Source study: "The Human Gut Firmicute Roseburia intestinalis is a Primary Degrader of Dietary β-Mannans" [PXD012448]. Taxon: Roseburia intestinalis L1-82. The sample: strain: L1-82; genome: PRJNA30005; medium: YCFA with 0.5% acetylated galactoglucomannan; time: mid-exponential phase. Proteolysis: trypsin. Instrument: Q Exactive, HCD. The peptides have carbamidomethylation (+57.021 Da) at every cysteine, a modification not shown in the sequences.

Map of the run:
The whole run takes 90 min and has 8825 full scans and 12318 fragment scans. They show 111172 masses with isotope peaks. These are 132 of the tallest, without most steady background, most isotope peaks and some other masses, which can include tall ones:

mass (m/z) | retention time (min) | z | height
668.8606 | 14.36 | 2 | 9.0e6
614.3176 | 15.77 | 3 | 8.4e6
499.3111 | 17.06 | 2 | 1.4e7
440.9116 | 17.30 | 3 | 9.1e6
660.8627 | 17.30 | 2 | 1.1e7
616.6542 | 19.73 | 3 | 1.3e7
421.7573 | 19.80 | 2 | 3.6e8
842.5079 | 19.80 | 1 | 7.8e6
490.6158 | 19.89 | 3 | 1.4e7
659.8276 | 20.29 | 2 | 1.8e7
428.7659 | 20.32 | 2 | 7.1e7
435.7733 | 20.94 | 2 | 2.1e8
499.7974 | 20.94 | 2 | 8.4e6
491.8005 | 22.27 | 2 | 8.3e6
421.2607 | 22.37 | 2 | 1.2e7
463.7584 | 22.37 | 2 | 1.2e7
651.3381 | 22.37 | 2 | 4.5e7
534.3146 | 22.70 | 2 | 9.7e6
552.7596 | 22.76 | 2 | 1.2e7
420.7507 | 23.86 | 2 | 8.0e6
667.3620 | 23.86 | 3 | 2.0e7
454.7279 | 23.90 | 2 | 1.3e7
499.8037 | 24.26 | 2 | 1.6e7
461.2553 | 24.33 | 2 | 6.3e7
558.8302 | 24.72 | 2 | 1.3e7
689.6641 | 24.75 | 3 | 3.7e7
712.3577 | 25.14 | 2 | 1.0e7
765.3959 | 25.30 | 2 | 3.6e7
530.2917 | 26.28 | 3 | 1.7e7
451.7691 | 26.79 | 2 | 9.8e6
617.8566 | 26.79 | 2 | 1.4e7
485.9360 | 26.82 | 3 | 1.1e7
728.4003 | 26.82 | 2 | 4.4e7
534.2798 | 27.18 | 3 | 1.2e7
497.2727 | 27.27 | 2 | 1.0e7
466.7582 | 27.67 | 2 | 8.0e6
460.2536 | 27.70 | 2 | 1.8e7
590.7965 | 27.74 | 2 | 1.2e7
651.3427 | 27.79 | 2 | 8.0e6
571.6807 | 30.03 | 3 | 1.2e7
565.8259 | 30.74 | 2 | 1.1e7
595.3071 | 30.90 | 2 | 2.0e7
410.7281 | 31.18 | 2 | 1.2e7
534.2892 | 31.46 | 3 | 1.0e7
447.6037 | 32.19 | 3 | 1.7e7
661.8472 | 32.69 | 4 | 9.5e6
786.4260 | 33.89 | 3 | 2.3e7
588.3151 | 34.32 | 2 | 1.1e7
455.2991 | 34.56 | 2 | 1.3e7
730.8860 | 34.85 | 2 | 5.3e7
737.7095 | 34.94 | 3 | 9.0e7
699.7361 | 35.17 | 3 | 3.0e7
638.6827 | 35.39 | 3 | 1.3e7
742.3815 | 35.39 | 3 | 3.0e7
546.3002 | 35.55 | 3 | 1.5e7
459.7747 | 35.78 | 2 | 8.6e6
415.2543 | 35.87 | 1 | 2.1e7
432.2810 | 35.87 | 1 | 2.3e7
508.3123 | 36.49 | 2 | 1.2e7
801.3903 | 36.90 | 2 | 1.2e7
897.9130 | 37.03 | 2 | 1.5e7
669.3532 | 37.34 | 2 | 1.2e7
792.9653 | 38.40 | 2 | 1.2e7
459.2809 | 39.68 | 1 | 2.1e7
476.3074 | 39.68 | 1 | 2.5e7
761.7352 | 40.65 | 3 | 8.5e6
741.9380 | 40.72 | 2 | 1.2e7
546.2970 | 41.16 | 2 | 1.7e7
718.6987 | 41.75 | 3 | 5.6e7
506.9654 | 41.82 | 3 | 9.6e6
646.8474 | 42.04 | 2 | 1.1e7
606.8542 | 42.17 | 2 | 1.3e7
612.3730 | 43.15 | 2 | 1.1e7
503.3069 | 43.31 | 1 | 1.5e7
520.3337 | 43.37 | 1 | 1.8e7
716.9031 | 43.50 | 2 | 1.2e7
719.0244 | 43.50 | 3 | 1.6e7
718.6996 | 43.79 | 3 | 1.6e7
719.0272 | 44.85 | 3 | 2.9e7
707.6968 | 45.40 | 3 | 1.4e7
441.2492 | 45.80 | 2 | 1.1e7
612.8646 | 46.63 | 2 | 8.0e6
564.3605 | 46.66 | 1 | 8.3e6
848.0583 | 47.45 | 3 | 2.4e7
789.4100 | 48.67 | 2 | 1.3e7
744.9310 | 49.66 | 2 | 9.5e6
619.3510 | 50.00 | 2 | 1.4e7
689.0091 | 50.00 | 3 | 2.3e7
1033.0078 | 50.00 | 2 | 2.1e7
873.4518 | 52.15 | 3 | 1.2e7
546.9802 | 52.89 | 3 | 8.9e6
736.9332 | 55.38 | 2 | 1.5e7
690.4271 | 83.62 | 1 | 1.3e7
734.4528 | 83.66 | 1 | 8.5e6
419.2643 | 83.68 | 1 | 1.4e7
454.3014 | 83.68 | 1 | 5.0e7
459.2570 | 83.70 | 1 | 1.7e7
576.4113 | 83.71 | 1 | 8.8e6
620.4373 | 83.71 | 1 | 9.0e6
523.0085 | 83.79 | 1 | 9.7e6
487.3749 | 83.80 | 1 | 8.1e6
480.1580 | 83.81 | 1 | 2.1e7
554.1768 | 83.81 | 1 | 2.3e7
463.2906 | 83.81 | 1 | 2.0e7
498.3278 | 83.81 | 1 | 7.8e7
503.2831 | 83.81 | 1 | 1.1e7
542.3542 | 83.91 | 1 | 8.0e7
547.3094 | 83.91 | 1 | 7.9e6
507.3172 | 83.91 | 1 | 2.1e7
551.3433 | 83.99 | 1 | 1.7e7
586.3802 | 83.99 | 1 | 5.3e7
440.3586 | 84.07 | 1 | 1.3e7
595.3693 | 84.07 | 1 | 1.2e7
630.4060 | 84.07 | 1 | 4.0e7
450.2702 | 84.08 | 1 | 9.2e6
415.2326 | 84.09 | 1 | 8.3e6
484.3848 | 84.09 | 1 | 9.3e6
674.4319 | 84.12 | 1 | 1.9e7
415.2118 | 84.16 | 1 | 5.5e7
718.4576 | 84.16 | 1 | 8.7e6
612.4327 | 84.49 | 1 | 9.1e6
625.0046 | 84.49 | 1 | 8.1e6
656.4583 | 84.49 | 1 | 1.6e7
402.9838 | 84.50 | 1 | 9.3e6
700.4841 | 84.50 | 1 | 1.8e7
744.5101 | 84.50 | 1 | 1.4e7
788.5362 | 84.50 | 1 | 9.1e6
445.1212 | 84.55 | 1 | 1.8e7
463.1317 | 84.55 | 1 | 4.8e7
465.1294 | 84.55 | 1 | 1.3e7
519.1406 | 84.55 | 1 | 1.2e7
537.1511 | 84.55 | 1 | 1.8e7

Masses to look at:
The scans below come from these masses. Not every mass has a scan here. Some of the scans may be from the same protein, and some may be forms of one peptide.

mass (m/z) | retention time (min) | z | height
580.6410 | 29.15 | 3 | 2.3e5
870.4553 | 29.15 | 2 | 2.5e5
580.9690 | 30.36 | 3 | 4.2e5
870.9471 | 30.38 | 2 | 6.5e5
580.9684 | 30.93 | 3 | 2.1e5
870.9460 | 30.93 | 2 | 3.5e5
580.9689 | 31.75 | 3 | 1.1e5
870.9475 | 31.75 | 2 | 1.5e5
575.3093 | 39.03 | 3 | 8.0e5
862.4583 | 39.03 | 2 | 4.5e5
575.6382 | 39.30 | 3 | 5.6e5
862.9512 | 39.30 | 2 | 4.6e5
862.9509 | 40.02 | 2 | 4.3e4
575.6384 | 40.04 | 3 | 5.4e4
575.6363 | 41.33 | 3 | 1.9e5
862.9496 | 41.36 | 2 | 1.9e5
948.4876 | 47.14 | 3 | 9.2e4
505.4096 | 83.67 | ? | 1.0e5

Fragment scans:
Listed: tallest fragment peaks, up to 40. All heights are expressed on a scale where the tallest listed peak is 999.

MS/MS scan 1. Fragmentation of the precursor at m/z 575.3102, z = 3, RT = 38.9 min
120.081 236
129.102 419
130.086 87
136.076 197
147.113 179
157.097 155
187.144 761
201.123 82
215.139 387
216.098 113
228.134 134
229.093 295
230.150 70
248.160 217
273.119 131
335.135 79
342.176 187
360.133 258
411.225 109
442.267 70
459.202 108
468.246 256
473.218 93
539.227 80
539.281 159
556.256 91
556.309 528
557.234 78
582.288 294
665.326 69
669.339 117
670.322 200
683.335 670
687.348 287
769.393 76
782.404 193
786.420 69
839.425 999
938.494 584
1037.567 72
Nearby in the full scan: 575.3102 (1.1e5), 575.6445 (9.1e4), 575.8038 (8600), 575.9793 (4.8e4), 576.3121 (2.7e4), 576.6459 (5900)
Plausible peptides:
* TLINNMVVGVTNGYTK: confident, 99%
From: Large ribosomal subunit protein uL6 (rplF, A0AAQ2UDQ9)
Ion assignments: 129.102: y(1)-H2O+; 130.086: y(1)-NH3+; 136.076: immonium Y; 147.113: y(1)+; 157.097: int VG; 187.144: a(2)+; 201.123: int VT; 215.139: b(2)+; 216.098: int TN; 228.134: int IN; 229.093: int NN; 230.150: y(2)-H2O+; 248.160: y(2)+; 273.119: int TNG; 335.135: int NGY; 342.176: int INN; 360.133: int NNM; 411.225: y(3)+; 442.267: b(4)+; 459.202: int NNMV; 468.246: y(4)+; 473.218: int INNM; 539.281: b(5)-NH3+; 556.309: b(5)+; 582.288: y(5)+; 665.326: y(6)-H2O+; 669.339: b(6)-H2O+; 670.322: b(6)-NH3+; 683.335: y(6)+; 687.348: b(6)+; 769.393: b(7)-NH3+; 782.404: y(7)+; 786.420: b(7)+; 839.425: y(8)+; 938.494: y(9)+; 1037.567: y(10)+

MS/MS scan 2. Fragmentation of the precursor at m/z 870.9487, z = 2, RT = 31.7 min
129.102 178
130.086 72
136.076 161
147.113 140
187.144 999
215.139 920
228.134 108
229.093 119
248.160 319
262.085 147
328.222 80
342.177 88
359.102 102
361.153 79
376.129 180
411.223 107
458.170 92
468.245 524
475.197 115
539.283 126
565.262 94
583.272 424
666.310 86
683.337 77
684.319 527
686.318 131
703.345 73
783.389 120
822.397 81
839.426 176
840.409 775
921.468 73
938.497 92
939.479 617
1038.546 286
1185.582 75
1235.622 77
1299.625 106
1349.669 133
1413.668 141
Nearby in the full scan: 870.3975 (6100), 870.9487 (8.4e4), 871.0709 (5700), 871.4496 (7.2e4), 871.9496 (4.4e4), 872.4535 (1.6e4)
Relative to scan 1, the neutral mass is about 16.97 Da heavier. Recurring here: scan 1's b(2)+, y(1)+, y(2)+, y(3)+ and y(4)+.
Plausible peptides:
* TLINNM[Oxidation]VVGVTN[Deamidated]GYTK: confident, 99%
From: Large ribosomal subunit protein uL6 (rplF, A0AAQ2UDQ9)
Ion assignments: 129.102: y(1)-H2O+; 130.086: y(1)-NH3+; 136.076: immonium Y; 147.113: y(1)+; 187.144: a(2)+; 215.139: b(2)+; 228.134: int IN; 229.093: int NN; 248.160: y(2)+; 262.085: int NM[Oxidation]; 328.222: b(3)+; 342.177: int INN; 361.153: int NM[Oxidation]V; 376.129: int NNM[Oxidation]; 411.223: y(3)+; 468.245: y(4)+; 475.197: int NNM[Oxidation]V; 539.283: b(5)-NH3+; 565.262: y(5)-H2O+; 583.272: y(5)+; 666.310: y(6)-H2O+; 684.319: y(6)+; 686.318: b(6)-NH3+; 703.345: b(6)+; 783.389: y(7)+; 822.397: y(8)-H2O+; 840.409: y(8)+; 921.468: y(9)-H2O+; 939.479: y(9)+; 1038.546: y(10)+; 1185.582: y(11)+; 1235.622: y(12)-CH4SO+; 1299.625: y(12)+; 1349.669: y(13)-CH4SO+; 1413.668: y(13)+

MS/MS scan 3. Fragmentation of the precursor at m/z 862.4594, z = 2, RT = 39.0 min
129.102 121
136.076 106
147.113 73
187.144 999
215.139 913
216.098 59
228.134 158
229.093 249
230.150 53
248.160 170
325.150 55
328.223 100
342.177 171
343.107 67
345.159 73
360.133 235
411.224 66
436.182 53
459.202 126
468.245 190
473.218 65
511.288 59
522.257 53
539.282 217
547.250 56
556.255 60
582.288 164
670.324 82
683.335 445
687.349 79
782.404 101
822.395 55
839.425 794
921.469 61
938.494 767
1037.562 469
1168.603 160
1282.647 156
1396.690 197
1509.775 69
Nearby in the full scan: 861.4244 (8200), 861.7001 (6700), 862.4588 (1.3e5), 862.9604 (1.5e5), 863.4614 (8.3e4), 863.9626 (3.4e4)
The same neutral mass as scan 1, at another charge and at about the same time. Shared peaks include that scan's y(3)+, y(4)+, y(5)+, y(6)+, y(7)+, y(8)+, y(9)+ and y(10)+.
Plausible peptides:
* TLINNMVVGVTNGYTK: confident, 99%
From: Large ribosomal subunit protein uL6 (rplF, A0AAQ2UDQ9)
Ion assignments: 129.102: y(1)-H2O+; 136.076: immonium Y; 147.113: y(1)+; 187.144: a(2)+; 215.139: b(2)+; 216.098: int TN; 228.134: int IN; 229.093: int NN; 230.150: y(2)-H2O+; 248.160: y(2)+; 328.223: b(3)+; 342.177: int INN; 345.159: int NMV; 360.133: int NNM; 411.224: y(3)+; 436.182: int TNGY; 459.202: int NNMV; 468.245: y(4)+; 473.218: int INNM; 539.282: b(5)-NH3+; 582.288: y(5)+; 670.324: b(6)-NH3+; 683.335: y(6)+; 687.349: b(6)+; 782.404: y(7)+; 822.395: y(8)-NH3+; 839.425: y(8)+; 921.469: y(9)-NH3+; 938.494: y(9)+; 1037.562: y(10)+; 1168.603: y(11)+; 1282.647: y(12)+; 1396.690: y(13)+; 1509.775: y(14)+

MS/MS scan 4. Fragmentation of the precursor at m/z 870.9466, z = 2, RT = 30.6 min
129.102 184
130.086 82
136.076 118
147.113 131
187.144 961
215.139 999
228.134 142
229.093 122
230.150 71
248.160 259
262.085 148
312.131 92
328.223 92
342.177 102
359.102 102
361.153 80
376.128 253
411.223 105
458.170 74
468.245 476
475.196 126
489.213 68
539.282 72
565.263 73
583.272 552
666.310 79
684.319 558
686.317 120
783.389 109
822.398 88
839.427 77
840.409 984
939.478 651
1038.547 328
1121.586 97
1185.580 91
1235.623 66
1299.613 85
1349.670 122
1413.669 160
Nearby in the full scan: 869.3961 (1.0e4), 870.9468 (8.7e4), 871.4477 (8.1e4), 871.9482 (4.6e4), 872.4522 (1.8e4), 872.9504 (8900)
The same precursor as scan 2. Recurring here: that scan's y(6)+, y(7)+, y(8)+, y(9)+, y(10)+, y(11)+, y(12)+ and y(13)+.
Plausible peptides:
* TLINNM[Oxidation]VVGVTN[Deamidated]GYTK: confident, 99%
From: Large ribosomal subunit protein uL6 (rplF, A0AAQ2UDQ9)
Ion assignments: 129.102: y(1)-H2O+; 130.086: y(1)-NH3+; 136.076: immonium Y; 147.113: y(1)+; 187.144: a(2)+; 215.139: b(2)+; 228.134: int IN; 229.093: int NN; 230.150: y(2)-H2O+; 248.160: y(2)+; 262.085: int NM[Oxidation]; 328.223: b(3)+; 342.177: int INN; 361.153: int NM[Oxidation]V; 376.128: int NNM[Oxidation]; 411.223: y(3)+; 468.245: y(4)+; 475.196: int NNM[Oxidation]V; 489.213: int INNM[Oxidation]; 539.282: b(5)-NH3+; 565.263: y(5)-H2O+; 583.272: y(5)+; 666.310: y(6)-H2O+; 684.319: y(6)+; 686.317: b(6)-NH3+; 783.389: y(7)+; 822.398: y(8)-H2O+; 840.409: y(8)+; 939.478: y(9)+; 1038.547: y(10)+; 1121.586: y(11)-CH4SO+; 1185.580: y(11)+; 1235.623: y(12)-CH4SO+; 1299.613: y(12)+; 1349.670: y(13)-CH4SO+; 1413.669: y(13)+

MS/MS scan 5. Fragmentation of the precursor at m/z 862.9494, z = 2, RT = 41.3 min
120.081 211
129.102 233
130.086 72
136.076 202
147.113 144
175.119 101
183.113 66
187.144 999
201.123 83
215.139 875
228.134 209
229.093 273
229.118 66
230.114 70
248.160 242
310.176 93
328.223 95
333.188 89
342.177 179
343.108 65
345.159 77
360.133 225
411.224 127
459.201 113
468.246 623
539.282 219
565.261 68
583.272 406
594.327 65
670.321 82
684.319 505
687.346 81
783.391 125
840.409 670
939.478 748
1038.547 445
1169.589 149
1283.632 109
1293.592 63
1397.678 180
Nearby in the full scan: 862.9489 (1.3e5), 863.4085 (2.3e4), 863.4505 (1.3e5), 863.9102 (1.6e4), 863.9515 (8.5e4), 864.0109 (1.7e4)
Compared with scan 1, this peptide measures about 0.98 Da heavier. Shared peaks include that scan's b(2)+, b(6)+, y(1)+, y(2)+, y(3)+ and y(4)+. Shifted by that mass: that scan's y(5)+ to 583.272, y(6)+ to 684.319, y(7)+ to 783.391, y(8)+ to 840.409, y(9)+ to 939.478.
Plausible peptides:
* TLINNMVVGVTN[Deamidated]GYTK: confident, 99%
From: Large ribosomal subunit protein uL6 (rplF, A0AAQ2UDQ9)
Ion assignments: 129.102: y(1)-H2O+; 130.086: y(1)-NH3+; 136.076: immonium Y; 147.113: y(1)+; 183.113: int VT-H2O; 187.144: a(2)+; 201.123: int VT; 215.139: b(2)+; 228.134: int IN; 229.093: int NN; 248.160: y(2)+; 328.223: b(3)+; 342.177: int INN; 345.159: int NMV; 360.133: int NNM; 411.224: y(3)+; 459.201: int NNMV; 468.246: y(4)+; 539.282: b(5)-NH3+; 565.261: y(5)-H2O+; 583.272: y(5)+; 670.321: b(6)-NH3+; 684.319: y(6)+; 687.346: b(6)+; 783.391: y(7)+; 840.409: y(8)+; 939.478: y(9)+; 1038.547: y(10)+; 1169.589: y(11)+; 1283.632: y(12)+; 1397.678: y(13)+

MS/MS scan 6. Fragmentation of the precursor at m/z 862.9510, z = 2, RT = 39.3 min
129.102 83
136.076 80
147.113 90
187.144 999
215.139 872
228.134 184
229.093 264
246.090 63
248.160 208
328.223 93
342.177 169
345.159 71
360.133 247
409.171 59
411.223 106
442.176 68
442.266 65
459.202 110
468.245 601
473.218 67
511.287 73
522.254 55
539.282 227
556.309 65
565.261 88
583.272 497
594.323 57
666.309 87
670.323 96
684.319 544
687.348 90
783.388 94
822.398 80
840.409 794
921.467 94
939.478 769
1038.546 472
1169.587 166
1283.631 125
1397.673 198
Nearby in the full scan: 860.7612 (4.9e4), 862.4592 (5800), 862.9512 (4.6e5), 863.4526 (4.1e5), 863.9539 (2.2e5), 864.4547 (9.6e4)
The same precursor as scan 5, but 2 min earlier. The peaks in common include that scan's y(6)+, y(7)+, y(8)+, y(9)+, y(10)+, y(11)+, y(12)+ and y(13)+.
Plausible peptides:
* TLINNMVVGVTN[Deamidated]GYTK: confident, 99%
From: Large ribosomal subunit protein uL6 (rplF, A0AAQ2UDQ9)
Ion assignments: 129.102: y(1)-H2O+; 136.076: immonium Y; 147.113: y(1)+; 187.144: a(2)+; 215.139: b(2)+; 228.134: int IN; 229.093: int NN; 246.090: int NM; 248.160: y(2)+; 328.223: b(3)+; 342.177: int INN; 345.159: int NMV; 360.133: int NNM; 411.223: y(3)+; 442.266: b(4)+; 459.202: int NNMV; 468.245: y(4)+; 473.218: int INNM; 539.282: b(5)-NH3+; 556.309: b(5)+; 565.261: y(5)-H2O+; 583.272: y(5)+; 666.309: y(6)-H2O+; 670.323: b(6)-NH3+; 684.319: y(6)+; 687.348: b(6)+; 783.388: y(7)+; 822.398: y(8)-H2O+; 840.409: y(8)+; 921.467: y(9)-H2O+; 939.478: y(9)+; 1038.546: y(10)+; 1169.587: y(11)+; 1283.631: y(12)+; 1397.673: y(13)+

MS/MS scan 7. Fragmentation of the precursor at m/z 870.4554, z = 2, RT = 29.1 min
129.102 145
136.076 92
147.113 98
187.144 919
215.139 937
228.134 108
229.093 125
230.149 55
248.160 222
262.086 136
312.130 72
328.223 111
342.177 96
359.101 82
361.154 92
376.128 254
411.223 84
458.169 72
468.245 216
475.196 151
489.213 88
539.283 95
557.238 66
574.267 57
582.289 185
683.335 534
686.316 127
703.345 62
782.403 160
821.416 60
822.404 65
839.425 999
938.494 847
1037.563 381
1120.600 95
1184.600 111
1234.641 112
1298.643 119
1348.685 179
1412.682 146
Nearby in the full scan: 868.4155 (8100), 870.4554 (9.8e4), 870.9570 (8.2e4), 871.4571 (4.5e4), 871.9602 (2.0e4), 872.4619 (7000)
Against scan 4, the neutral mass is about 0.98 Da lighter. Shared peaks include that scan's b(2)+, b(3)+, y(1)+, y(2)+, y(3)+ and y(4)+. Shifted by that mass: that scan's y(5)+ to 582.289, y(6)+ to 683.335, y(7)+ to 782.403, y(8)+ to 839.425, y(9)+ to 938.494.
Plausible peptides:
* TLINNM[Oxidation]VVGVTNGYTK: confident, 99%
From: Large ribosomal subunit protein uL6 (rplF, A0AAQ2UDQ9)
Ion assignments: 129.102: y(1)-H2O+; 136.076: immonium Y; 147.113: y(1)+; 187.144: a(2)+; 215.139: b(2)+; 228.134: int IN; 229.093: int NN; 230.149: y(2)-H2O+; 248.160: y(2)+; 262.086: int NM[Oxidation]; 328.223: b(3)+; 342.177: int INN; 361.154: int NM[Oxidation]V; 376.128: int NNM[Oxidation]; 411.223: y(3)+; 468.245: y(4)+; 475.196: int NNM[Oxidation]V; 489.213: int INNM[Oxidation]; 539.283: b(5)-NH3+; 582.289: y(5)+; 683.335: y(6)+; 686.316: b(6)-NH3+; 703.345: b(6)+; 782.403: y(7)+; 821.416: y(8)-H2O+; 822.404: y(8)-NH3+; 839.425: y(8)+; 938.494: y(9)+; 1037.563: y(10)+; 1120.600: y(11)-CH4SO+; 1184.600: y(11)+; 1234.641: y(12)-CH4SO+; 1298.643: y(12)+; 1348.685: y(13)-CH4SO+; 1412.682: y(13)+

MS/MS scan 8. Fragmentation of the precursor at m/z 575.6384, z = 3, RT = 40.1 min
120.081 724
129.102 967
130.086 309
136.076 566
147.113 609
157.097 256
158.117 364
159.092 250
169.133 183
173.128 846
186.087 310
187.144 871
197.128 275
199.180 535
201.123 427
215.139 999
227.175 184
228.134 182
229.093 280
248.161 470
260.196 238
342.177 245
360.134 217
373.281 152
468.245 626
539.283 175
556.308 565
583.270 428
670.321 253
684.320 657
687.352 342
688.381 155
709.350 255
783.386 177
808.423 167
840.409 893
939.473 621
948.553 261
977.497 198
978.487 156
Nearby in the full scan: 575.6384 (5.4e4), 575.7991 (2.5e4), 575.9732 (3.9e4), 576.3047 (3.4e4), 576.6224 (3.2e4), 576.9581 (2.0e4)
Same neutral mass as scan 6, in a different charge state. Recurring here: that scan's y(1)+, y(2)+, y(4)+, y(5)+, y(6)+, y(7)+, y(8)+ and y(9)+.
Plausible peptides:
* TLINNMVVGVTN[Deamidated]GYTK: confident, 99%
From: Large ribosomal subunit protein uL6 (rplF, A0AAQ2UDQ9)
Ion assignments: 129.102: y(1)-H2O+; 130.086: y(1)-NH3+; 136.076: immonium Y; 147.113: y(1)+; 157.097: int VG; 173.128: int VT-CO; 187.144: a(2)+; 197.128: b(2)-H2O+; 199.180: int LI-CO; 201.123: int VT; 215.139: b(2)+; 227.175: int LI; 228.134: int IN; 229.093: int NN; 248.161: y(2)+; 342.177: int INN; 360.134: int NNM; 468.245: y(4)+; 539.283: b(5)-NH3+; 556.308: b(5)+; 583.270: y(5)+; 670.321: b(6)-NH3+; 684.320: y(6)+; 687.352: b(6)+; 783.386: y(7)+; 840.409: y(8)+; 939.473: y(9)+

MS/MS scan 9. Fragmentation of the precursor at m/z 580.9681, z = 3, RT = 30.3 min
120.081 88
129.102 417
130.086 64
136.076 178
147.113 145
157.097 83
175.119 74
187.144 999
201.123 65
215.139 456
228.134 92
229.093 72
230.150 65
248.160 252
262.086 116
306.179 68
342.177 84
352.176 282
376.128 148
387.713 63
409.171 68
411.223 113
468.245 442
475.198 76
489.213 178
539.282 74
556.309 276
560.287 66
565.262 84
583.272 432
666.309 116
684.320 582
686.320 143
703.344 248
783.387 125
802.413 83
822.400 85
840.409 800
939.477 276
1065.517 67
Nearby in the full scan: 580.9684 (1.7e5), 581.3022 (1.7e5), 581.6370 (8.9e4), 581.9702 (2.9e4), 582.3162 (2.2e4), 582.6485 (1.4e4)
The same neutral mass as scan 2, in a different charge state. The peaks in common include that scan's y(2)+, y(3)+, y(4)+, y(5)+, y(6)+, y(7)+, y(8)+ and y(9)+.
Plausible peptides:
* TLINNM[Oxidation]VVGVTN[Deamidated]GYTK: confident, 99%
From: Large ribosomal subunit protein uL6 (rplF, A0AAQ2UDQ9)
Ion assignments: 129.102: y(1)-H2O+; 130.086: y(1)-NH3+; 136.076: immonium Y; 147.113: y(1)+; 157.097: int VG; 187.144: a(2)+; 201.123: int VT; 215.139: b(2)+; 228.134: int IN; 229.093: int NN; 230.150: y(2)-H2O+; 248.160: y(2)+; 262.086: int NM[Oxidation]; 342.177: int INN; 376.128: int NNM[Oxidation]; 411.223: y(3)+; 468.245: y(4)+; 475.198: int NNM[Oxidation]V; 489.213: int INNM[Oxidation]; 539.282: b(5)-NH3+; 556.309: b(5)+; 565.262: y(5)-H2O+; 583.272: y(5)+; 666.309: y(6)-H2O+; 684.320: y(6)+; 686.320: b(6)-NH3+; 703.344: b(6)+; 783.387: y(7)+; 802.413: b(7)+; 822.400: y(8)-H2O+; 840.409: y(8)+; 939.477: y(9)+

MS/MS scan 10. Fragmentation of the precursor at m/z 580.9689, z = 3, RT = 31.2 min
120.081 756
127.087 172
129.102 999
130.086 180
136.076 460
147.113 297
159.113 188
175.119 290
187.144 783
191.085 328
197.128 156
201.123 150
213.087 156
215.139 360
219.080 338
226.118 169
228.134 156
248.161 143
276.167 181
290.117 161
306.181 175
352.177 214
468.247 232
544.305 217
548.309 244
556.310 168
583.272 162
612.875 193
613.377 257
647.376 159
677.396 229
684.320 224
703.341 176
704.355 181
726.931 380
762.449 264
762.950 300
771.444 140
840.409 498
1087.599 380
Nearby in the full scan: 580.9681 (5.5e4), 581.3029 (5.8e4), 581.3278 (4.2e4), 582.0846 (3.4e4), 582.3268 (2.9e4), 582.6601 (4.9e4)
Same neutral mass as scan 2, in a different charge state and at about the same time. The peaks in common include scan 2's b(2)+, b(6)+, y(1)+, y(2)+, y(4)+, y(5)+, y(6)+ and y(8)+.
Plausible peptides:
* TLINNM[Oxidation]VVGVTN[Deamidated]GYTK: confident, 99%
From: Large ribosomal subunit protein uL6 (rplF, A0AAQ2UDQ9)
Ion assignments: 129.102: y(1)-H2O+; 130.086: y(1)-NH3+; 136.076: immonium Y; 147.113: y(1)+; 187.144: a(2)+; 197.128: b(2)-H2O+; 215.139: b(2)+; 248.161: y(2)+; 468.247: y(4)+; 556.310: b(5)+; 583.272: y(5)+; 684.320: y(6)+; 703.341: b(6)+; 840.409: y(8)+

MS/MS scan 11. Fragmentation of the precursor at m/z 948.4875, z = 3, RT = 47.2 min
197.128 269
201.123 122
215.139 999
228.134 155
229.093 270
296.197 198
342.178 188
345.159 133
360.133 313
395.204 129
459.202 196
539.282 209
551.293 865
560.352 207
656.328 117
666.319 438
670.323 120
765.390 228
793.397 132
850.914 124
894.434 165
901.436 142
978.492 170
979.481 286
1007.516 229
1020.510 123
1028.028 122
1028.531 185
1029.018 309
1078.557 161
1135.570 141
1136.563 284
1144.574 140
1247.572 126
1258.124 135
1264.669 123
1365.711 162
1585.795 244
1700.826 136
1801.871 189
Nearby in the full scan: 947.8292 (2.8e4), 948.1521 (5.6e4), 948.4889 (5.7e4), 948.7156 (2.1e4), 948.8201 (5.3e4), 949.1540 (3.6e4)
Plausible peptides:
* TLINNMVVGVTNGYTKELEVN[Deamidated]GVGYR at M+2: probable, 90%
From: Large ribosomal subunit protein uL6 (rplF, A0AAQ2UDQ9)
Ion assignments: 197.128: b(2)-H2O+; 201.123: int VT; 215.139: b(2)+; 228.134: int IN; 229.093: int NN; 342.178: int INN; 345.159: int NMV; 360.133: int NNM; 395.204: y(3)+; 459.202: int NNMV; 539.282: b(5)-NH3+; 551.293: y(5)+; 666.319: y(6)+; 670.323: b(6)-NH3+; 765.390: y(7)+; 793.397: y(14)++; 894.434: y(8)+; 1007.516: y(9)+; 1028.531: y(19)++; 1136.563: y(10)+; 1365.711: y(12)+; 1585.795: y(14)+

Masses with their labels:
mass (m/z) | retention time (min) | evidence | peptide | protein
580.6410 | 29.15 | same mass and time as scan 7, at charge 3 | TLINNM[Oxidation]VVGVTNGYTK | rplF
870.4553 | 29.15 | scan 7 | TLINNM[Oxidation]VVGVTNGYTK | rplF
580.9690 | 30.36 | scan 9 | TLINNM[Oxidation]VVGVTN[Deamidated]GYTK | rplF
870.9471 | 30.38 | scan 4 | TLINNM[Oxidation]VVGVTN[Deamidated]GYTK | rplF
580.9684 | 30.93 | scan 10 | TLINNM[Oxidation]VVGVTN[Deamidated]GYTK | rplF
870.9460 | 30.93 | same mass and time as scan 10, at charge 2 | TLINNM[Oxidation]VVGVTN[Deamidated]GYTK | rplF
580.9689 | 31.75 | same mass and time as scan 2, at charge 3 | TLINNM[Oxidation]VVGVTN[Deamidated]GYTK | rplF
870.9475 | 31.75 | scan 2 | TLINNM[Oxidation]VVGVTN[Deamidated]GYTK | rplF
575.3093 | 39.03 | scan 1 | TLINNMVVGVTNGYTK | rplF
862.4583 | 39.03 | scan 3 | TLINNMVVGVTNGYTK | rplF
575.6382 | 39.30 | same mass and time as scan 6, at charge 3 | TLINNMVVGVTN[Deamidated]GYTK | rplF
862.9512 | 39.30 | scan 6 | TLINNMVVGVTN[Deamidated]GYTK | rplF
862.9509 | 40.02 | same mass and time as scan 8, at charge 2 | TLINNMVVGVTN[Deamidated]GYTK | rplF
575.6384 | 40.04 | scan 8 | TLINNMVVGVTN[Deamidated]GYTK | rplF
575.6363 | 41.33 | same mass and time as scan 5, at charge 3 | TLINNMVVGVTN[Deamidated]GYTK | rplF
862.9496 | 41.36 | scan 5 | TLINNMVVGVTN[Deamidated]GYTK | rplF
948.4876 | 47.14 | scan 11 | TLINNMVVGVTNGYTKELEVN[Deamidated]GVGYR at M+2 | rplF
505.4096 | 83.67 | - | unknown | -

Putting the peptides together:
- Scans 1, 2, 3, 4, 5, 6, 7, 8, 9, 10 and 11: 2 peptides of Large ribosomal subunit protein uL6 (rplF, A0AAQ2UDQ9). These scans cover residues 71-96 of its 179 residues.